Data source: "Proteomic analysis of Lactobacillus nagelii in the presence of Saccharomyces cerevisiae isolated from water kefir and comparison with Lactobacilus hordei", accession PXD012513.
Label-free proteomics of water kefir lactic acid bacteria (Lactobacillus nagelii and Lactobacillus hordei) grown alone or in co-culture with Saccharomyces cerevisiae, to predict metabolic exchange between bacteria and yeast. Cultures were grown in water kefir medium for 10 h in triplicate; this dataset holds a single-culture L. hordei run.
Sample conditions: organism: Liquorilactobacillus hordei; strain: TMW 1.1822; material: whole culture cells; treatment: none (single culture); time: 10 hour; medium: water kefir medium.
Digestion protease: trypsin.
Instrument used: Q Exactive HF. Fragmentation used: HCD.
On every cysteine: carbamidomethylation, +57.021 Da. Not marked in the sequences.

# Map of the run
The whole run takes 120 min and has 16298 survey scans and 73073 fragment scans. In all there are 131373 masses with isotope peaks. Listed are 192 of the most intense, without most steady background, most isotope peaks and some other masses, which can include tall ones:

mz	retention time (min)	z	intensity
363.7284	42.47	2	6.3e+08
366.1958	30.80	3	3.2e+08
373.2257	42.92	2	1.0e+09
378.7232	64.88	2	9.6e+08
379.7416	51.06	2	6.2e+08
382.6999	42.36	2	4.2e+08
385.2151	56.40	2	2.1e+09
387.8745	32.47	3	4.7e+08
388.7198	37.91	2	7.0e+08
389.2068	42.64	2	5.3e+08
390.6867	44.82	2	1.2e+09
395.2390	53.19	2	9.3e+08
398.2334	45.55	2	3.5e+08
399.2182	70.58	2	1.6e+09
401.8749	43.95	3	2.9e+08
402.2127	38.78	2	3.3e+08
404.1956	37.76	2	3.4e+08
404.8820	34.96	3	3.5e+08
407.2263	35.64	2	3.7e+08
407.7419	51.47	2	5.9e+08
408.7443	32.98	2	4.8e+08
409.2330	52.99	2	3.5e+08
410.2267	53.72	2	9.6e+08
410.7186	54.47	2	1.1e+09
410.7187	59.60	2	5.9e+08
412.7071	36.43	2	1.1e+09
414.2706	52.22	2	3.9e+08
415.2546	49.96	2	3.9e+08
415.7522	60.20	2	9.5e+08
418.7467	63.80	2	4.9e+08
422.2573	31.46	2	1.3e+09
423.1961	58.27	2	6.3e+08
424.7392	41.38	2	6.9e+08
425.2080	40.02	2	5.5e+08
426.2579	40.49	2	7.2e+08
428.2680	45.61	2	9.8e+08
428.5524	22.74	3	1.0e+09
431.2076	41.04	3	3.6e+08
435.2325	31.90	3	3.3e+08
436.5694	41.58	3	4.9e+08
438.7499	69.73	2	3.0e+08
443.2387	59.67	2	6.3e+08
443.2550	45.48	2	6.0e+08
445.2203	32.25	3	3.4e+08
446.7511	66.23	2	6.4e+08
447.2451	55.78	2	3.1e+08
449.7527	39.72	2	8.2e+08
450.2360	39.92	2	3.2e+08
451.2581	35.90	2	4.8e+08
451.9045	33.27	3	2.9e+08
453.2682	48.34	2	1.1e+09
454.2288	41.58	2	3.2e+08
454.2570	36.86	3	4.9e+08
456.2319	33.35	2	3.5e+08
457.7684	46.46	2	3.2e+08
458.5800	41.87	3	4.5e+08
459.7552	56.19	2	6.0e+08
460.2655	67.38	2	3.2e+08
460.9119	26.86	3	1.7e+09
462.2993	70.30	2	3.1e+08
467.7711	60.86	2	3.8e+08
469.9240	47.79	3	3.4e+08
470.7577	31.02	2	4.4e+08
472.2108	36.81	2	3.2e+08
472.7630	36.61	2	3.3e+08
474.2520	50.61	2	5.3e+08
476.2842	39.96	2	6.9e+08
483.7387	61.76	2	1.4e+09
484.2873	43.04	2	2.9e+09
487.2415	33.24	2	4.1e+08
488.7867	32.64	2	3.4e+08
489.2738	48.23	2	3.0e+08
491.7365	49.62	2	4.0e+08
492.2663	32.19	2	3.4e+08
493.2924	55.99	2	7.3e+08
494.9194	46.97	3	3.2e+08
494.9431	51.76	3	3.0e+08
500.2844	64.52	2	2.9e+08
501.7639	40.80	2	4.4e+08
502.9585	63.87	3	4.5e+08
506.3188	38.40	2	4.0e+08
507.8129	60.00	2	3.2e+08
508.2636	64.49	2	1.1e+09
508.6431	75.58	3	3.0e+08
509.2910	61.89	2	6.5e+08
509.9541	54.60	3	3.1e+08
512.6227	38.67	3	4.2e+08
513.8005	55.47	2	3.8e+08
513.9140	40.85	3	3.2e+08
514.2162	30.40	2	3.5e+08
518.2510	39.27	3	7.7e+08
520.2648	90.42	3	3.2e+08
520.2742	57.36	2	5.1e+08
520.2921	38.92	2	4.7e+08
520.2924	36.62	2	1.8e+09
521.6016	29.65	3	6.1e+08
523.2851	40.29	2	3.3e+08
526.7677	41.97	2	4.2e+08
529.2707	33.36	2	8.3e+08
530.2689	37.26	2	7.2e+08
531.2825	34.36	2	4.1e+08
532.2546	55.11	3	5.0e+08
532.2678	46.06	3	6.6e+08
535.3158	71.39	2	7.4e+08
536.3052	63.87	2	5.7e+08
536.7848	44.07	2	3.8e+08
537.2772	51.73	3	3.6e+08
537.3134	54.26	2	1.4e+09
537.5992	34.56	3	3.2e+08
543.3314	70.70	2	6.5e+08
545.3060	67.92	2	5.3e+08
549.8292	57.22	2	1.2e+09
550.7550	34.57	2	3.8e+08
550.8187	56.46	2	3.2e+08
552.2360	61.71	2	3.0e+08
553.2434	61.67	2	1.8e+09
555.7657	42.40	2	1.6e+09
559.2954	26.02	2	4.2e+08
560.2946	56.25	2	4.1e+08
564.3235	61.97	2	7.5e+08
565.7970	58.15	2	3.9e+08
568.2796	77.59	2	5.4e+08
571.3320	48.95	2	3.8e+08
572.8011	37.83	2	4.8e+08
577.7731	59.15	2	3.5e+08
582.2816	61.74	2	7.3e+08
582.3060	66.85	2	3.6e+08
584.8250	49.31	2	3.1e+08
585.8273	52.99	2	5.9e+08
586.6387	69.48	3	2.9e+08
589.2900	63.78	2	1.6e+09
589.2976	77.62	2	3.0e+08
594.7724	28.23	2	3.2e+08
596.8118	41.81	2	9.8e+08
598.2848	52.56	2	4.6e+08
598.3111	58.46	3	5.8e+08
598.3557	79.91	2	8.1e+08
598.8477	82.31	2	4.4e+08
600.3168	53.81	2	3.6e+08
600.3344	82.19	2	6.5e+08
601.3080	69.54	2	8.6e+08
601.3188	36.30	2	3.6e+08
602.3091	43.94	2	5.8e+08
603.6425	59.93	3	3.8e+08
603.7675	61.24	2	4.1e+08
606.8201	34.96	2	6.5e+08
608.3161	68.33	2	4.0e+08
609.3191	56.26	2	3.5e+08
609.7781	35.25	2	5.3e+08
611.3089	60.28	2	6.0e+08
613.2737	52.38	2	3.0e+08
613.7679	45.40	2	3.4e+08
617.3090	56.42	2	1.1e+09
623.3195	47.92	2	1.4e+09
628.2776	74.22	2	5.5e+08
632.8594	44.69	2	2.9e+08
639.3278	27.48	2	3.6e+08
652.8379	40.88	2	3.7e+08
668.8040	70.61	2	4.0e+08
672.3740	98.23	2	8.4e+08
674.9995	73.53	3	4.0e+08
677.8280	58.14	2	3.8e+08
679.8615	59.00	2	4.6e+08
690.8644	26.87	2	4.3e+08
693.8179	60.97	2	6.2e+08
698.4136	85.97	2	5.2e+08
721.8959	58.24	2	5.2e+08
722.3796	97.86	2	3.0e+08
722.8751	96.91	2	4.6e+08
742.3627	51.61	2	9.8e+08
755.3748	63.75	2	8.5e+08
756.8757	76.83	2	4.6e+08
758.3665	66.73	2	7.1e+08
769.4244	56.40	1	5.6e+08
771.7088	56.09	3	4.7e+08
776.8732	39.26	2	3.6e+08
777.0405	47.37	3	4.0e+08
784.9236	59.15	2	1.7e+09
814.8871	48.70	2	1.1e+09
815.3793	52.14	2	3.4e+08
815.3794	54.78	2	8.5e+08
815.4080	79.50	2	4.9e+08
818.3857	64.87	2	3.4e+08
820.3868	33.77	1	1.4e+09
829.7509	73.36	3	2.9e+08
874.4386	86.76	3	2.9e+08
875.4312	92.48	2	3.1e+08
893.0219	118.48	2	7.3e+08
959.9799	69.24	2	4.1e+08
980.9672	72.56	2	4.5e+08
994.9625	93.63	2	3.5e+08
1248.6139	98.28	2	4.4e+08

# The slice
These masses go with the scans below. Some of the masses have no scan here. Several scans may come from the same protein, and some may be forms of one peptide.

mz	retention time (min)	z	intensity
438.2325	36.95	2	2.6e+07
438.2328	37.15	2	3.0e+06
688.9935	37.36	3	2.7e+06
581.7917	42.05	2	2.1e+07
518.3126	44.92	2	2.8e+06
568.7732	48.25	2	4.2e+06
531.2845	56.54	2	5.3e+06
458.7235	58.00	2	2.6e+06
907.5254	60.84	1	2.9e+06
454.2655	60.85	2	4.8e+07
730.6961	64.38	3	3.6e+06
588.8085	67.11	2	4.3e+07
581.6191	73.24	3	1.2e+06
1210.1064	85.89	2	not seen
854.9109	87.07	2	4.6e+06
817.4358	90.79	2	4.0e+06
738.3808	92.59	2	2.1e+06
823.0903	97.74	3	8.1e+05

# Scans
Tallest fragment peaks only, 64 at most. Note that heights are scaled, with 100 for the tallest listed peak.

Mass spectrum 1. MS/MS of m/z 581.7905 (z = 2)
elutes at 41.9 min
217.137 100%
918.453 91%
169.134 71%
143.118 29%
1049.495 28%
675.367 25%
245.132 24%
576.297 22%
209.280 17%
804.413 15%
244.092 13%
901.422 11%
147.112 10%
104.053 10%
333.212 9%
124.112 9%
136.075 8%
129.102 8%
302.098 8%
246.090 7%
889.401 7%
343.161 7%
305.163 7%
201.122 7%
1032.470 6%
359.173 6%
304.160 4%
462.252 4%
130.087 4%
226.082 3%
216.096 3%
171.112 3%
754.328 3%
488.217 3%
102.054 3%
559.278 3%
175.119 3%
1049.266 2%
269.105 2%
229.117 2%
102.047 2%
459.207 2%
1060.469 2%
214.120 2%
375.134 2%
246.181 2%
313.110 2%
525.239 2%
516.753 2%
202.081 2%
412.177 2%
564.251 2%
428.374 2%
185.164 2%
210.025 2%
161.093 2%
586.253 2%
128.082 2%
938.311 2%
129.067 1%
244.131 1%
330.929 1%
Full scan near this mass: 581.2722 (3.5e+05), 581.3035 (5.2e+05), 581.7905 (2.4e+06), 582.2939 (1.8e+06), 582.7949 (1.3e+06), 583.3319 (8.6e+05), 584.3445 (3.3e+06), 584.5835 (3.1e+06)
Top candidate: IMNEVNESVK, probability 0.99
Protein: Chemotaxis protein (BSQ49_08335, A0A3S6QQ50, Liquorilactobacillus hordei)
Ions assigned:
217.137 100% a2
918.453 91% y8
169.134 71% unknown
143.118 29% unknown
1049.495 28% y9
675.367 25% y6
245.132 24% b2
576.297 22% y5
209.280 17% unknown
804.413 15% y7
244.092 13% internal NE
901.422 11% y8-NH3
147.112 10% y1
104.053 10% imm M
333.212 9% y3
124.112 9% unknown
136.075 8% unknown
129.102 8% y1-H2O
302.098 8% unknown
246.090 7% internal MN
889.401 7% unknown
343.161 7% internal NEV
305.163 7% unknown
201.122 7% internal EV-CO
1032.470 6% y9-NH3
359.173 6% b3
304.160 4% unknown
462.252 4% y4
130.087 4% y1-NH3
226.082 3% internal NE-H2O
216.096 3% internal NE-CO
171.112 3% unknown
754.328 3% unknown
488.217 3% b4
102.054 3% imm E
559.278 3% y5-NH3
175.119 3% unknown
1049.266 2% unknown
269.105 2% unknown
229.117 2% internal EV
102.047 2% unknown
459.207 2% unknown
1060.469 2% unknown
214.120 2% internal VN
375.134 2% internal MNE
246.181 2% y2
313.110 2% unknown
525.239 2% unknown
516.753 2% unknown
202.081 2% unknown
412.177 2% unknown
564.251 2% unknown
428.374 2% unknown
185.164 2% unknown
210.025 2% unknown
161.093 2% unknown
586.253 2% unknown
128.082 2% unknown
938.311 2% unknown
129.067 1% unknown
244.131 1% unknown
330.929 1% unknown

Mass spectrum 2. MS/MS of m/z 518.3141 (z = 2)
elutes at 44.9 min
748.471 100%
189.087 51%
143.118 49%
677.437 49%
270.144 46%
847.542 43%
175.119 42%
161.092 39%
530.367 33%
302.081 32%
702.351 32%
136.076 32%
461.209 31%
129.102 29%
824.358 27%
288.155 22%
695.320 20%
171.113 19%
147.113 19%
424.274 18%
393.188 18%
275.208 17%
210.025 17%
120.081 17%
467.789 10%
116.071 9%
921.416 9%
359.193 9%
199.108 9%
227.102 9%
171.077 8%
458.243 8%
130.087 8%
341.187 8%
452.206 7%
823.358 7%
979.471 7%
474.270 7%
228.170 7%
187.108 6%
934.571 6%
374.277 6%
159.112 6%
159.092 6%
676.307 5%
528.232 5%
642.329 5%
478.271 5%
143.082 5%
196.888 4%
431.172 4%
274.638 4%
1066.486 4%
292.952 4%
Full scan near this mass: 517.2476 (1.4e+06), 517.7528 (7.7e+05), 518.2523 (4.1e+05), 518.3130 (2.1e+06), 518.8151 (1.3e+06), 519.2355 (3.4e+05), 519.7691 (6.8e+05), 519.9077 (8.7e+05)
Top candidate: TSVAFGVVKK, probability 0.99
Protein: Chemotaxis protein (BSQ49_08335, A0A3S6QQ50, Liquorilactobacillus hordei)
Ions assigned:
748.471 100% y7
189.087 51% b2
143.118 49% internal VA-CO
677.437 49% y6
270.144 46% b3-H2O
847.542 43% y8
175.119 42% unknown
161.092 39% a2
530.367 33% y5
302.081 32% unknown
702.351 32% unknown
136.076 32% unknown
461.209 31% unknown
129.102 29% y1-H2O
824.358 27% unknown
288.155 22% b3
695.320 20% unknown
171.113 19% internal VA
147.113 19% y1
424.274 18% y8++
393.188 18% unknown
275.208 17% y2
210.025 17% unknown
120.081 17% imm F
467.789 10% y9++
116.071 9% unknown
921.416 9% unknown
359.193 9% b4
199.108 9% unknown
227.102 9% unknown
171.077 8% b2-H2O
458.243 8% unknown
130.087 8% y1-NH3
341.187 8% unknown
452.206 7% unknown
823.358 7% unknown
979.471 7% unknown
474.270 7% unknown
228.170 7% internal VK
187.108 6% internal SV
934.571 6% y9
374.277 6% y3
159.112 6% internal SV-CO
159.092 6% unknown
676.307 5% unknown
528.232 5% unknown
642.329 5% unknown
478.271 5% unknown
143.082 5% unknown
196.888 4% unknown
431.172 4% unknown
274.638 4% unknown
1066.486 4% unknown
292.952 4% unknown

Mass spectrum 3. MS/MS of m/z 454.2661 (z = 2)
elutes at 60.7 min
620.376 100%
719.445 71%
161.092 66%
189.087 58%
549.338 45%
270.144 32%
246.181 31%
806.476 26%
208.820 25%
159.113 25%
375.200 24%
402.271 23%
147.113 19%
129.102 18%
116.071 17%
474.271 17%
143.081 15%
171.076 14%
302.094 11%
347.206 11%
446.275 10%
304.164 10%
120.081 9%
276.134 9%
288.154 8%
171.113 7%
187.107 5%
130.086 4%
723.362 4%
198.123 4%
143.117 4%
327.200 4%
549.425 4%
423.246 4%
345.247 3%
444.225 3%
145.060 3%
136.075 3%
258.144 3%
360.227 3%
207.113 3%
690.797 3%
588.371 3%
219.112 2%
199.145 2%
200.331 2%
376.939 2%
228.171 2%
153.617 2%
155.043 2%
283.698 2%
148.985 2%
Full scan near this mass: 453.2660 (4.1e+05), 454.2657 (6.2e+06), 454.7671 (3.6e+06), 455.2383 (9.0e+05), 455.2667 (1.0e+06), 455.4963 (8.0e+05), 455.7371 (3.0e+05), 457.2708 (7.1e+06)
Relative to scan 2, this peptide measures about 128.10 Da lighter. The peaks in common include scan 2's b2, b3 and y1. Shifted by that mass: scan 2's y3 to 246.181 (y2 here), y5 to 402.271 (y4 here), y6 to 549.338 (y5 here), y7 to 620.376 (y6 here), y8 to 719.445 (y7 here).
Top candidate: TSVAFGVVK, probability 0.99
Protein: Chemotaxis protein (BSQ49_08335, A0A3S6QQ50, Liquorilactobacillus hordei)
Ions assigned:
620.376 100% y6
719.445 71% y7
161.092 66% a2
189.087 58% b2
549.338 45% y5
270.144 32% b3-H2O
246.181 31% y2
806.476 26% y8
208.820 25% unknown
159.113 25% internal SV-CO
375.200 24% internal VAFG
402.271 23% y4
147.113 19% y1
129.102 18% y1-H2O
116.071 17% unknown
474.271 17% unknown
143.081 15% unknown
171.076 14% b2-H2O
302.094 11% unknown
347.206 11% unknown
446.275 10% unknown
304.164 10% internal FGV
120.081 9% imm F
276.134 9% internal AFG
288.154 8% b3
171.113 7% internal VA
187.107 5% internal SV
130.086 4% y1-NH3
723.362 4% unknown
198.123 4% unknown
143.117 4% internal VA-CO
327.200 4% unknown
549.425 4% unknown
423.246 4% unknown
345.247 3% y3
444.225 3% unknown
145.060 3% unknown
136.075 3% unknown
258.144 3% internal SVA
360.227 3% y7++
207.113 3% unknown
690.797 3% unknown
588.371 3% unknown
219.112 2% internal AF
199.145 2% internal VV
200.331 2% unknown
376.939 2% unknown
228.171 2% y2-H2O
153.617 2% unknown
155.043 2% unknown
283.698 2% unknown
148.985 2% unknown

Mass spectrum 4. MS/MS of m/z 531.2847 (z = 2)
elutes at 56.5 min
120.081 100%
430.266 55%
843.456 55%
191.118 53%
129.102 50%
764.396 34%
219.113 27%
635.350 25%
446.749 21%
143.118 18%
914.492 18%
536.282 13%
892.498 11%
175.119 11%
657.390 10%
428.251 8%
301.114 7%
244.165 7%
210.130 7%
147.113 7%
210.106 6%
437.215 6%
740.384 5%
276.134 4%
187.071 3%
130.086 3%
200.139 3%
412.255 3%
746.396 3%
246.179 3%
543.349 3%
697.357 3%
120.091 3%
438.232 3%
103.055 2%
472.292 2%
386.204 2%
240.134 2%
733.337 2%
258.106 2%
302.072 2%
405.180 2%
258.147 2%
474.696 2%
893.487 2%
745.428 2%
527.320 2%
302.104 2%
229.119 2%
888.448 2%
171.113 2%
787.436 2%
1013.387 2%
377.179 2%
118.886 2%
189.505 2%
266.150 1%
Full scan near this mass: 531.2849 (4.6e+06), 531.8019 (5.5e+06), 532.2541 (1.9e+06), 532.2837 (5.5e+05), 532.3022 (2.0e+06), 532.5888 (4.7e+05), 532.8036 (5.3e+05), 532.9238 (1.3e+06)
Top candidate: FAGENIPSVK, probability 0.99
Protein: Aminotransferase (BSQ49_05890, A0A3Q8C9J7, Liquorilactobacillus hordei)
Ions assigned:
120.081 100% imm F
430.266 55% y4
843.456 55% y8
191.118 53% a2
129.102 50% y1-H2O
764.396 34% unknown
219.113 27% b2
635.350 25% unknown
446.749 21% unknown
143.118 18% unknown
914.492 18% y9
536.282 13% unknown
892.498 11% unknown
175.119 11% unknown
657.390 10% y6
428.251 8% unknown
301.114 7% internal GEN
244.165 7% unknown
210.130 7% unknown
147.113 7% y1
210.106 6% unknown
437.215 6% unknown
740.384 5% unknown
276.134 4% b3
187.071 3% internal GE
130.086 3% y1-NH3
200.139 3% unknown
412.255 3% y4-H2O
746.396 3% unknown
246.179 3% y2
543.349 3% y5
697.357 3% unknown
120.091 3% unknown
438.232 3% unknown
103.055 2% unknown
472.292 2% unknown
386.204 2% unknown
240.134 2% unknown
733.337 2% unknown
258.106 2% internal AGE
302.072 2% unknown
405.180 2% b4
258.147 2% unknown
474.696 2% unknown
893.487 2% unknown
745.428 2% unknown
527.320 2% unknown
302.104 2% unknown
229.119 2% unknown
888.448 2% unknown
171.113 2% unknown
787.436 2% unknown
1013.387 2% unknown
377.179 2% a4
118.886 2% unknown
189.505 2% unknown
266.150 1% unknown
Probably mixed in: GIKEVVFDR, charge 2, m/z 531.80; its peaks: b2 171.113, y1 175.119, b4 428.251, y3 437.215, b5 527.320, y4 536.282, y5 635.350, y6 764.396

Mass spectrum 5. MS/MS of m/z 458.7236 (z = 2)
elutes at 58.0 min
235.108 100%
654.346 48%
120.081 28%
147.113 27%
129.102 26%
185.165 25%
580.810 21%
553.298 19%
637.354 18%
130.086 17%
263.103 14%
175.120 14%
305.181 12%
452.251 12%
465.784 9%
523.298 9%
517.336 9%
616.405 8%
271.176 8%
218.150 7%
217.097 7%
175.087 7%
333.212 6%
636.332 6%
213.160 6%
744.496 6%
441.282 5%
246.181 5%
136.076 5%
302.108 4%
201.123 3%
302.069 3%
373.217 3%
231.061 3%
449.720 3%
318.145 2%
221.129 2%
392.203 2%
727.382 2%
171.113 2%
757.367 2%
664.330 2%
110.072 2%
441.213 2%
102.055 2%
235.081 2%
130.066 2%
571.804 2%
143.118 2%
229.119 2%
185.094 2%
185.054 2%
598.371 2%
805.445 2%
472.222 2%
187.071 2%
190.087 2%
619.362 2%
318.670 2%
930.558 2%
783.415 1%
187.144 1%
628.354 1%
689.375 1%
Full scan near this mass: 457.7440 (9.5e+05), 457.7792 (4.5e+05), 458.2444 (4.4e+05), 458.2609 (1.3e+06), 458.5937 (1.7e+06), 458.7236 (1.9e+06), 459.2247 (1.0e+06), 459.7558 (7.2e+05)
Top candidate: DFTTFSAK, probability 0.99
Protein: Probable multidrug resistance protein NorM (BSQ49_03520, A0A3S6QN12, Liquorilactobacillus hordei)
Ions assigned:
235.108 100% a2
654.346 48% y6
120.081 28% imm F
147.113 27% y1
129.102 26% y1-H2O
185.165 25% unknown
580.810 21% unknown
553.298 19% y5
637.354 18% unknown
130.086 17% y1-NH3
263.103 14% b2
175.120 14% unknown
305.181 12% y3
452.251 12% y4
465.784 9% unknown
523.298 9% unknown
517.336 9% unknown
616.405 8% unknown
271.176 8% unknown
218.150 7% y2
217.097 7% unknown
175.087 7% unknown
333.212 6% unknown
636.332 6% y6-H2O
213.160 6% unknown
744.496 6% unknown
441.282 5% unknown
246.181 5% unknown
136.076 5% unknown
302.108 4% unknown
201.123 3% y2-NH3
302.069 3% unknown
373.217 3% unknown
231.061 3% unknown
449.720 3% p-H2O++
318.145 2% unknown
221.129 2% unknown
392.203 2% y7-H2O++
727.382 2% unknown
171.113 2% unknown
757.367 2% unknown
664.330 2% unknown
110.072 2% unknown
441.213 2% unknown
102.055 2% unknown
235.081 2% unknown
130.066 2% unknown
571.804 2% unknown
143.118 2% unknown
229.119 2% unknown
185.094 2% unknown
185.054 2% unknown
598.371 2% unknown
805.445 2% unknown
472.222 2% unknown
187.071 2% unknown
190.087 2% unknown
619.362 2% unknown
318.670 2% y6-H2O++
930.558 2% unknown
783.415 1% unknown
187.144 1% unknown
628.354 1% unknown
689.375 1% unknown

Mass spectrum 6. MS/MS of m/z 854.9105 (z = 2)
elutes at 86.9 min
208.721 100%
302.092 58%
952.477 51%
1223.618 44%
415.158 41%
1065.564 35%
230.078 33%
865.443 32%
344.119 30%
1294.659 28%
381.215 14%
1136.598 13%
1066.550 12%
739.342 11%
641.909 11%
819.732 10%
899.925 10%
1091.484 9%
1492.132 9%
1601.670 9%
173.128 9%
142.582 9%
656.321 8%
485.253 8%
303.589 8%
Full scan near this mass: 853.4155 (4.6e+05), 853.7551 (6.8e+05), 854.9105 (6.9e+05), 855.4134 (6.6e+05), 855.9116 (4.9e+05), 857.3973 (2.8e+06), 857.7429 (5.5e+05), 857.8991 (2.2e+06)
Top candidate: NDNAASALSGGAADLFSK, probability 0.99
Protein: Protein-export membrane protein SecG (BSQ49_03180, A0A3S6QNT5, Liquorilactobacillus hordei)
Ions assigned:
208.721 100% unknown
302.092 58% unknown
952.477 51% y10
1223.618 44% y13
415.158 41% b4
1065.564 35% y11
230.078 33% b2
865.443 32% y9
344.119 30% b3
1294.659 28% y14
381.215 14% y3
1136.598 13% y12
1066.550 12% unknown
739.342 11% b8-H2O
641.909 11% unknown
819.732 10% unknown
899.925 10% unknown
1091.484 9% unknown
1492.132 9% unknown
1601.670 9% unknown
173.128 9% unknown
142.582 9% unknown
656.321 8% unknown
485.253 8% unknown
303.589 8% unknown

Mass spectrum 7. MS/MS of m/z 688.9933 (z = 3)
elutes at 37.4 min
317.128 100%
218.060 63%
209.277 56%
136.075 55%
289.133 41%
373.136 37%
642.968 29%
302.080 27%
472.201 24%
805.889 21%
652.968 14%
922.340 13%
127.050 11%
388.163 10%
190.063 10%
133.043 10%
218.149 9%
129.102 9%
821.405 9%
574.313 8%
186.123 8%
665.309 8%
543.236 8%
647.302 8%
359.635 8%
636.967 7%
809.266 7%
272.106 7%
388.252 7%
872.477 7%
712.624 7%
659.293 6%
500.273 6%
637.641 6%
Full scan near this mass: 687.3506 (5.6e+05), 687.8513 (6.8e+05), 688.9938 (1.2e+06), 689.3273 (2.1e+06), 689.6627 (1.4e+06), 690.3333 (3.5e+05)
Top candidate: not identified

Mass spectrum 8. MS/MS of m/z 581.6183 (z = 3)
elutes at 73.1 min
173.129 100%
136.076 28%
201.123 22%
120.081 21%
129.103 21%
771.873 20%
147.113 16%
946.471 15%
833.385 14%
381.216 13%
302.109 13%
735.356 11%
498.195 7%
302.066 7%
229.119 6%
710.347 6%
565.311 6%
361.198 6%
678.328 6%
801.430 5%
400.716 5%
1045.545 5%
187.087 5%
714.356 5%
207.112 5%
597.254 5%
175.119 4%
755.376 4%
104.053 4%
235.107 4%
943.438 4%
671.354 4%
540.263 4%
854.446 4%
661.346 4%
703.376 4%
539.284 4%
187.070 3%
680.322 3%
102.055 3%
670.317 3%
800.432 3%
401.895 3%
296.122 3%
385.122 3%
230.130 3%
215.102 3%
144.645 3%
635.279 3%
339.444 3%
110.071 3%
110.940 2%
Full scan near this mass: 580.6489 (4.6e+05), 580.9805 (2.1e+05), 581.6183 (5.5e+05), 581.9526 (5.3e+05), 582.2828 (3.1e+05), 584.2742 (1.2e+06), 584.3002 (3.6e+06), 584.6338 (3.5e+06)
Top candidate: SLDSTGHVIYMGTFSK, probability 0.99
Protein: Aminotransferase (BSQ49_05890, A0A3Q8C9J7, Liquorilactobacillus hordei)
Ions assigned:
173.129 100% a2
136.076 28% imm Y
201.123 22% b2
120.081 21% imm F
129.103 21% y1-H2O
771.873 20% y14++
147.113 16% y1
946.471 15% y8
833.385 14% y7
381.216 13% y3
302.109 13% unknown
735.356 11% unknown
498.195 7% unknown
302.066 7% unknown
229.119 6% internal LD
710.347 6% unknown
565.311 6% unknown
361.198 6% unknown
678.328 6% unknown
801.430 5% unknown
400.716 5% unknown
1045.545 5% y9
187.087 5% unknown
714.356 5% y13++
207.112 5% internal FS-CO
597.254 5% unknown
175.119 4% unknown
755.376 4% unknown
104.053 4% imm M
235.107 4% internal FS
943.438 4% unknown
671.354 4% unknown
540.263 4% unknown
854.446 4% unknown
661.346 4% unknown
703.376 4% unknown
539.284 4% y5
187.070 3% unknown
680.322 3% unknown
102.055 3% unknown
670.317 3% y6
800.432 3% unknown
401.895 3% unknown
296.122 3% unknown
385.122 3% unknown
230.130 3% unknown
215.102 3% unknown
144.645 3% unknown
635.279 3% unknown
339.444 3% unknown
110.071 3% imm H
110.940 2% unknown

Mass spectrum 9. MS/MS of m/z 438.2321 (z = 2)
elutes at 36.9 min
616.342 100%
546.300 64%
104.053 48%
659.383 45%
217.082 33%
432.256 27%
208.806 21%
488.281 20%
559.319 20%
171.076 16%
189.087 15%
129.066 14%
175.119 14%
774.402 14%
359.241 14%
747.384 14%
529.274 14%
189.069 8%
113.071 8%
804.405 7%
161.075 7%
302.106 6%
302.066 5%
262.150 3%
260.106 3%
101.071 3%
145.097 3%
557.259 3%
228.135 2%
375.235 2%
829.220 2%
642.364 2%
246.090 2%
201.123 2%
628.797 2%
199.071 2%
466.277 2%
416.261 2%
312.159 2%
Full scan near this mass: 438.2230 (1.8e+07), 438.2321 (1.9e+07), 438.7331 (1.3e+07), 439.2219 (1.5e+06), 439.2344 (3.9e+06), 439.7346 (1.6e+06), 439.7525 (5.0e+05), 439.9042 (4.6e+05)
Top candidate: TDINGLSR, probability 0.99
Protein: Chemotaxis protein (BSQ49_08335, A0A3S6QQ50, Liquorilactobacillus hordei)
Ions assigned:
616.342 100% unknown
546.300 64% y5
104.053 48% unknown
659.383 45% y6
217.082 33% b2
432.256 27% y4
208.806 21% unknown
488.281 20% unknown
559.319 20% unknown
171.076 16% unknown
189.087 15% a2
129.066 14% unknown
175.119 14% y1
774.402 14% unknown
359.241 14% unknown
747.384 14% unknown
529.274 14% y5-NH3
189.069 8% unknown
113.071 8% unknown
804.405 7% unknown
161.075 7% unknown
302.106 6% unknown
302.066 5% unknown
262.150 3% y2
260.106 3% unknown
101.071 3% unknown
145.097 3% unknown
557.259 3% unknown
228.135 2% internal IN
375.235 2% y3
829.220 2% unknown
642.364 2% unknown
246.090 2% unknown
201.123 2% internal LS
628.797 2% unknown
199.071 2% b2-H2O
466.277 2% unknown
416.261 2% unknown
312.159 2% b3-H2O
Probably mixed in: AGMGAEAIR, charge 2, m/z 438.22; its peaks: b2 129.066, b3 260.106, y3 359.241, y4 488.281, y5 559.319, y6 616.342, y7 747.384, y8 804.405

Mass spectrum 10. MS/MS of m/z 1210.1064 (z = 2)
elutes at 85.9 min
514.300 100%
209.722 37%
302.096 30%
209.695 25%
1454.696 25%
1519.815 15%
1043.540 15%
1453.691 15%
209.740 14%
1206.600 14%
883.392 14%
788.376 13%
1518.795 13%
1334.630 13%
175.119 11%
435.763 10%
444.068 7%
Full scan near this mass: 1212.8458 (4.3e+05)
Top candidate: VLNECGQVALQYGSSQGIPELR picked at isotope +1, probability 0.55; alternatively anything else, probability 0.45
Protein: Aminotransferase (BSQ49_05890, A0A3Q8C9J7, Liquorilactobacillus hordei), if the peptide is right
Ions assigned:
514.300 100% y4
209.722 37% unknown
302.096 30% unknown
209.695 25% unknown
1454.696 25% unknown
1519.815 15% unknown
1043.540 15% y10
1453.691 15% unknown
209.740 14% unknown
1206.600 14% y11
883.392 14% b8-NH3
788.376 13% unknown
1518.795 13% y14
1334.630 13% unknown
175.119 11% y1
435.763 10% unknown
444.068 7% unknown

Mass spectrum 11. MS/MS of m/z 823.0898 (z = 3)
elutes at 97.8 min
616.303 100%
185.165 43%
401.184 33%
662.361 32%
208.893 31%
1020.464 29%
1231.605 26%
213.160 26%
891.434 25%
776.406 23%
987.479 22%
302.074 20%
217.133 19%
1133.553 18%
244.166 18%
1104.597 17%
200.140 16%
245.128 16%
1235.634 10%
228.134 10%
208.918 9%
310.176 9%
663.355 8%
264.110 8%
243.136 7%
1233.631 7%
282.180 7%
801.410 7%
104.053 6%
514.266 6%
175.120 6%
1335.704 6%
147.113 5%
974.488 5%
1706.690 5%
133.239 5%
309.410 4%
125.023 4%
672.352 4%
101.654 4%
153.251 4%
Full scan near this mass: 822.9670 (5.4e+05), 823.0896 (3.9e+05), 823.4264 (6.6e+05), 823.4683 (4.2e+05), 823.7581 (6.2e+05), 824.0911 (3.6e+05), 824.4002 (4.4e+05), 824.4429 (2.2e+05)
Top candidate: LSVLADKYDVMVLEDNPYGAVR, probability 0.90
Protein: Aminotransferase (BSQ49_05890, A0A3Q8C9J7, Liquorilactobacillus hordei)
Ions assigned:
616.303 100% unknown
185.165 43% unknown
401.184 33% unknown
662.361 32% y6
208.893 31% unknown
1020.464 29% y9
1231.605 26% unknown
213.160 26% unknown
891.434 25% y8
776.406 23% y7
987.479 22% unknown
302.074 20% unknown
217.133 19% unknown
1133.553 18% y10
244.166 18% unknown
1104.597 17% b10
200.140 16% unknown
245.128 16% unknown
1235.634 10% b11
228.134 10% internal GAV
208.918 9% unknown
310.176 9% unknown
663.355 8% unknown
264.110 8% unknown
243.136 7% unknown
1233.631 7% unknown
282.180 7% b3-H2O
801.410 7% unknown
104.053 6% imm M
514.266 6% unknown
175.120 6% y1
1335.704 6% unknown
147.113 5% unknown
974.488 5% unknown
1706.690 5% unknown
133.239 5% unknown
309.410 4% unknown
125.023 4% unknown
672.352 4% unknown
101.654 4% unknown
153.251 4% unknown

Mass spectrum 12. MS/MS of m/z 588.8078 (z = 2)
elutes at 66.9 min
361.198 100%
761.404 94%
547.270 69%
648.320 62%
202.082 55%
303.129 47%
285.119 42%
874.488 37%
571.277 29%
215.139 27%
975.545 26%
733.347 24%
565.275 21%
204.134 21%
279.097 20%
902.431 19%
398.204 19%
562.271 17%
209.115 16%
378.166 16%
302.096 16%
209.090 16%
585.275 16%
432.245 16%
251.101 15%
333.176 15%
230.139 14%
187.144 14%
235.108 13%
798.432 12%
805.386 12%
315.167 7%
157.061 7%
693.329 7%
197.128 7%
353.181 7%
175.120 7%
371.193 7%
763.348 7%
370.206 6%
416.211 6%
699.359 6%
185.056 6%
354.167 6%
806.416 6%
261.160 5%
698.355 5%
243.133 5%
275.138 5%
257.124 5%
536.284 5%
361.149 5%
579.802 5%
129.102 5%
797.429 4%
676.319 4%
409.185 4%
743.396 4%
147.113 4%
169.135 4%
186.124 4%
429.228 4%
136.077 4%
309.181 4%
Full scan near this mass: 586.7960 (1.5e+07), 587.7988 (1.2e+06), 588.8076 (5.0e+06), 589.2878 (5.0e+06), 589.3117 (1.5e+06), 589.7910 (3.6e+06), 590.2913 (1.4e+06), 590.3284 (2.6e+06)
Top candidate: SNTLLTDVEGK, probability 0.99
Protein: Chemotaxis protein (BSQ49_08335, A0A3S6QQ50, Liquorilactobacillus hordei)
Ions assigned:
361.198 100% unknown
761.404 94% y7
547.270 69% y5
648.320 62% y6
202.082 55% b2
303.129 47% b3
285.119 42% b3-H2O
874.488 37% y8
571.277 29% unknown
215.139 27% internal TL
975.545 26% unknown
733.347 24% unknown
565.275 21% unknown
204.134 21% y2
279.097 20% unknown
902.431 19% unknown
398.204 19% b4-H2O
562.271 17% unknown
209.115 16% unknown
378.166 16% unknown
302.096 16% unknown
209.090 16% unknown
585.275 16% unknown
432.245 16% y4
251.101 15% unknown
333.176 15% y3
230.139 14% unknown
187.144 14% internal TL-CO
235.108 13% unknown
798.432 12% unknown
805.386 12% unknown
315.167 7% y3-H2O
157.061 7% unknown
693.329 7% unknown
197.128 7% internal TL-H2O
353.181 7% unknown
175.120 7% unknown
371.193 7% unknown
763.348 7% unknown
370.206 6% unknown
416.211 6% b4
699.359 6% unknown
185.056 6% b2-NH3
354.167 6% unknown
806.416 6% unknown
261.160 5% unknown
698.355 5% unknown
243.133 5% unknown
275.138 5% a3
257.124 5% unknown
536.284 5% y10-H2O++
361.149 5% unknown
579.802 5% p-H2O++
129.102 5% y1-H2O
797.429 4% unknown
676.319 4% unknown
409.185 4% unknown
743.396 4% y7-H2O
147.113 4% y1
169.135 4% unknown
186.124 4% y2-H2O
429.228 4% unknown
136.077 4% unknown
309.181 4% unknown

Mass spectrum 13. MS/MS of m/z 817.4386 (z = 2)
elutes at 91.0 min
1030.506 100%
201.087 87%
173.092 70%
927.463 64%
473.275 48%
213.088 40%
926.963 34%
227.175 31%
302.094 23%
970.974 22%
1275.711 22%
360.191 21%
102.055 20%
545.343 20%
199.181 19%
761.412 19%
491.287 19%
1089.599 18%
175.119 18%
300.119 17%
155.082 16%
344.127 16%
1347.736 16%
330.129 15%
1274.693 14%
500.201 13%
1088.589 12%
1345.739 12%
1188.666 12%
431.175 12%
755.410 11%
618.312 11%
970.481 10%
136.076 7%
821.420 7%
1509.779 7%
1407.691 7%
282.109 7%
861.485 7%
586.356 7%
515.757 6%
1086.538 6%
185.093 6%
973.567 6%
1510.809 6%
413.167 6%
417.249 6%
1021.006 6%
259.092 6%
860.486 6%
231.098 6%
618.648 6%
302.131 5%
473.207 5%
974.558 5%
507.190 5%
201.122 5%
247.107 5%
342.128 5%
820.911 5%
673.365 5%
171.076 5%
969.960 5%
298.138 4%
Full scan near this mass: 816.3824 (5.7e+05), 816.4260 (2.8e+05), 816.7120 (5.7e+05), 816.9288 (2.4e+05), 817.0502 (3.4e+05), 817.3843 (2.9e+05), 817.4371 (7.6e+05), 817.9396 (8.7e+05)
Top candidate: LIYTIPNFQNPTGR, probability 0.90
Protein: Aminotransferase (BSQ49_05890, A0A3Q8C9J7, Liquorilactobacillus hordei)
Ions assigned:
1030.506 100% y9
201.087 87% unknown
173.092 70% unknown
927.463 64% unknown
473.275 48% b4-H2O
213.088 40% unknown
926.963 34% unknown
227.175 31% b2
302.094 23% unknown
970.974 22% unknown
1275.711 22% unknown
360.191 21% unknown
102.055 20% unknown
545.343 20% unknown
199.181 19% a2
761.412 19% unknown
491.287 19% b4
1089.599 18% unknown
175.119 18% y1
300.119 17% unknown
155.082 16% unknown
344.127 16% unknown
1347.736 16% unknown
330.129 15% unknown
1274.693 14% unknown
500.201 13% unknown
1088.589 12% unknown
1345.739 12% unknown
1188.666 12% unknown
431.175 12% unknown
755.410 11% unknown
618.312 11% unknown
970.481 10% unknown
136.076 7% imm Y
821.420 7% unknown
1509.779 7% unknown
1407.691 7% y12
282.109 7% unknown
861.485 7% unknown
586.356 7% b5-H2O
515.757 6% y9++
1086.538 6% unknown
185.093 6% unknown
973.567 6% unknown
1510.809 6% unknown
413.167 6% unknown
417.249 6% unknown
1021.006 6% unknown
259.092 6% unknown
860.486 6% unknown
231.098 6% unknown
618.648 6% unknown
302.131 5% unknown
473.207 5% unknown
974.558 5% unknown
507.190 5% unknown
201.122 5% unknown
247.107 5% unknown
342.128 5% unknown
820.911 5% unknown
673.365 5% unknown
171.076 5% unknown
969.960 5% unknown
298.138 4% unknown

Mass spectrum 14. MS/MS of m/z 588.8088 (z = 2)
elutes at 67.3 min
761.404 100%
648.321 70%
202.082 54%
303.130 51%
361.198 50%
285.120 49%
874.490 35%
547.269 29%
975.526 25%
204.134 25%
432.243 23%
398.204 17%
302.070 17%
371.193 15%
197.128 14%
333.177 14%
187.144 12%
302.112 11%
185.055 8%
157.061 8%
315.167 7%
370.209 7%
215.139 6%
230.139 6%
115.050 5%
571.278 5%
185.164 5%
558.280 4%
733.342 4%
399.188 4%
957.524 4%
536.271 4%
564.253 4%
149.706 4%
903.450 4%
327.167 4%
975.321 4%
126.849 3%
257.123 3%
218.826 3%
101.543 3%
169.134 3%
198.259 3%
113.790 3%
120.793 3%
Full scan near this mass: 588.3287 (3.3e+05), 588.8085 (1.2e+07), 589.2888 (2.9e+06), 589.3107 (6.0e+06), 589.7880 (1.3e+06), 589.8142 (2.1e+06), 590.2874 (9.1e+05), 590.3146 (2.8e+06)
The same precursor as scan 12 and at about the same time. Recurring here: that scan's b3, y2, y3, y4, y5, y6, y7 and y8.
Top candidate: SNTLLTDVEGK, probability 0.99
Protein: Chemotaxis protein (BSQ49_08335, A0A3S6QQ50, Liquorilactobacillus hordei)
Ions assigned:
761.404 100% y7
648.321 70% y6
202.082 54% b2
303.130 51% b3
361.198 50% unknown
285.120 49% b3-H2O
874.490 35% y8
547.269 29% y5
975.526 25% y9
204.134 25% y2
432.243 23% y4
398.204 17% b4-H2O
302.070 17% unknown
371.193 15% unknown
197.128 14% internal TL-H2O
333.177 14% y3
187.144 12% internal TL-CO
302.112 11% unknown
185.055 8% b2-NH3
157.061 8% unknown
315.167 7% y3-H2O
370.209 7% unknown
215.139 6% internal TL
230.139 6% unknown
115.050 5% unknown
571.278 5% unknown
185.164 5% unknown
558.280 4% unknown
733.342 4% unknown
399.188 4% b4-NH3
957.524 4% y9-H2O
536.271 4% unknown
564.253 4% unknown
149.706 4% unknown
903.450 4% unknown
327.167 4% unknown
975.321 4% unknown
126.849 3% unknown
257.123 3% unknown
218.826 3% unknown
101.543 3% unknown
169.134 3% unknown
198.259 3% unknown
113.790 3% unknown
120.793 3% unknown

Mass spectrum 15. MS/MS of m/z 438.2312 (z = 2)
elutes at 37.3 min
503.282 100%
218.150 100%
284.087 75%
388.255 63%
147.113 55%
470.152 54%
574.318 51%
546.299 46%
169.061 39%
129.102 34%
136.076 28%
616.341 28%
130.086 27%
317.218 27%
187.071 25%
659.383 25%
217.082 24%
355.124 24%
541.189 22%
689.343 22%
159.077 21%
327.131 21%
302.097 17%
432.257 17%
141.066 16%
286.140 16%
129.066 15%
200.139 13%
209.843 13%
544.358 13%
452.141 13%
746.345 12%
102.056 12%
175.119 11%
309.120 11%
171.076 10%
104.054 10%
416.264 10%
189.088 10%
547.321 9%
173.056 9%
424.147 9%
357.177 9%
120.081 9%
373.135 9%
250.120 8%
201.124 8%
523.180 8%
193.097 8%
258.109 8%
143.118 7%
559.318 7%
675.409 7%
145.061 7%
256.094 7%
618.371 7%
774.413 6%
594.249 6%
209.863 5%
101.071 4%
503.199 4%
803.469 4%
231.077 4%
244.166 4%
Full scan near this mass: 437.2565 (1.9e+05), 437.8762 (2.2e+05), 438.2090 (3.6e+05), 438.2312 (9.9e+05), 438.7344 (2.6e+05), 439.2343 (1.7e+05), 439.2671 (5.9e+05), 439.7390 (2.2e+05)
The same precursor as scan 9 and at about the same time. Recurring here: that scan's b2, y1, y4, y5 and y6.
Top candidate: TDINGLSR, probability 0.90
Protein: Chemotaxis protein (BSQ49_08335, A0A3S6QQ50, Liquorilactobacillus hordei)
Ions assigned:
503.282 100% unknown
218.150 100% unknown
284.087 75% unknown
388.255 63% unknown
147.113 55% unknown
470.152 54% unknown
574.318 51% unknown
546.299 46% y5
169.061 39% unknown
129.102 34% unknown
136.076 28% unknown
616.341 28% unknown
130.086 27% unknown
317.218 27% unknown
187.071 25% unknown
659.383 25% y6
217.082 24% b2
355.124 24% unknown
541.189 22% unknown
689.343 22% unknown
159.077 21% unknown
327.131 21% unknown
302.097 17% unknown
432.257 17% y4
141.066 16% unknown
286.140 16% unknown
129.066 15% unknown
200.139 13% unknown
209.843 13% unknown
544.358 13% unknown
452.141 13% unknown
746.345 12% unknown
102.056 12% unknown
175.119 11% y1
309.120 11% unknown
171.076 10% unknown
104.054 10% unknown
416.264 10% unknown
189.088 10% a2
547.321 9% unknown
173.056 9% unknown
424.147 9% unknown
357.177 9% unknown
120.081 9% unknown
373.135 9% unknown
250.120 8% unknown
201.124 8% unknown
523.180 8% unknown
193.097 8% unknown
258.109 8% unknown
143.118 7% unknown
559.318 7% unknown
675.409 7% unknown
145.061 7% unknown
256.094 7% unknown
618.371 7% unknown
774.413 6% y7
594.249 6% unknown
209.863 5% unknown
101.071 4% unknown
503.199 4% unknown
803.469 4% unknown
231.077 4% unknown
244.166 4% unknown

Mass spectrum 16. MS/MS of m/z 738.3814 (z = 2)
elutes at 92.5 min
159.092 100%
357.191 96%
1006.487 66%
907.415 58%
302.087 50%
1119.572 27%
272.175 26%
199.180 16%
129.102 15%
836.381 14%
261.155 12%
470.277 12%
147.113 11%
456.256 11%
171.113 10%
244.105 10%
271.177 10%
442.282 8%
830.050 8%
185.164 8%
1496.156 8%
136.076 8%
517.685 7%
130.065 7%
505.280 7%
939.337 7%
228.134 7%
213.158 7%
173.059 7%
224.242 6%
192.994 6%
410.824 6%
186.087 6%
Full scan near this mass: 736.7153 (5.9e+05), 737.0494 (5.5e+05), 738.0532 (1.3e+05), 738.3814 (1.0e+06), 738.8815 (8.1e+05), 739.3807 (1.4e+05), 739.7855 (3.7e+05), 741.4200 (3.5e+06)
Top candidate: LGWIVADESMINK, probability 0.99
Protein: Aminotransferase (BSQ49_05890, A0A3Q8C9J7, Liquorilactobacillus hordei)
Ions assigned:
159.092 100% imm W
357.191 96% b3
1006.487 66% y9
907.415 58% y8
302.087 50% unknown
1119.572 27% y10
272.175 26% unknown
199.180 16% unknown
129.102 15% y1-H2O
836.381 14% y7
261.155 12% y2
470.277 12% b4
147.113 11% y1
456.256 11% unknown
171.113 10% b2
244.105 10% internal GW
271.177 10% unknown
442.282 8% a4
830.050 8% unknown
185.164 8% internal IV-CO
1496.156 8% unknown
136.076 8% unknown
517.685 7% unknown
130.065 7% unknown
505.280 7% y4
939.337 7% unknown
228.134 7% internal IN
213.158 7% internal IV
173.059 7% unknown
224.242 6% unknown
192.994 6% unknown
410.824 6% unknown
186.087 6% unknown

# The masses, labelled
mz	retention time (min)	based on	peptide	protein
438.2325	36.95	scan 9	TDINGLSR	Chemotaxis protein (A0A3S6QQ50)
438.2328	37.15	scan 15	TDINGLSR	Chemotaxis protein (A0A3S6QQ50)
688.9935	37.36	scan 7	unassigned	-
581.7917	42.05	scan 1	IMNEVNESVK	Chemotaxis protein (A0A3S6QQ50)
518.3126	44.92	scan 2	TSVAFGVVKK	Chemotaxis protein (A0A3S6QQ50)
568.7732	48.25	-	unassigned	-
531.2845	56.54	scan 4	FAGENIPSVK	Aminotransferase (A0A3Q8C9J7)
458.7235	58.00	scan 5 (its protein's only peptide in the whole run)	DFTTFSAK	Probable multidrug resistance protein NorM (A0A3S6QN12) (rests on one peptide)
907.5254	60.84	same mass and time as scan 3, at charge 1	TSVAFGVVK	Chemotaxis protein (A0A3S6QQ50)
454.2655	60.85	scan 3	TSVAFGVVK	Chemotaxis protein (A0A3S6QQ50)
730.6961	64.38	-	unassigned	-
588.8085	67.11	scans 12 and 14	SNTLLTDVEGK	Chemotaxis protein (A0A3S6QQ50)
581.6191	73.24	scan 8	SLDSTGHVIYMGTFSK	Aminotransferase (A0A3Q8C9J7)
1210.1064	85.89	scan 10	VLNECGQVALQYGSSQGIPELR picked at isotope +1 (uncertain)	Aminotransferase (A0A3Q8C9J7), if the peptide is right
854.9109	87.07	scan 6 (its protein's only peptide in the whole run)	NDNAASALSGGAADLFSK	Protein-export membrane protein SecG (A0A3S6QNT5) (rests on one peptide)
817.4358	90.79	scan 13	LIYTIPNFQNPTGR	Aminotransferase (A0A3Q8C9J7)
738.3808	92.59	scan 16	LGWIVADESMINK	Aminotransferase (A0A3Q8C9J7)
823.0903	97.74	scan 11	LSVLADKYDVMVLEDNPYGAVR	Aminotransferase (A0A3Q8C9J7)

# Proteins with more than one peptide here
- Scans 1, 2, 3, 9, 12, 14 and 15: 5 peptides of Chemotaxis protein (BSQ49_08335, A0A3S6QQ50, Liquorilactobacillus hordei). These scans cover residues 34-43, 47-54, 63-73 and 115-124 of its 133 residues.
- Scans 4, 8, 11, 13 and 16: 5 peptides of Aminotransferase (BSQ49_05890, A0A3Q8C9J7, Liquorilactobacillus hordei). These scans cover residues 166-179, 189-236 and 244-256 of its 399 residues. Scan 10 may belong here too.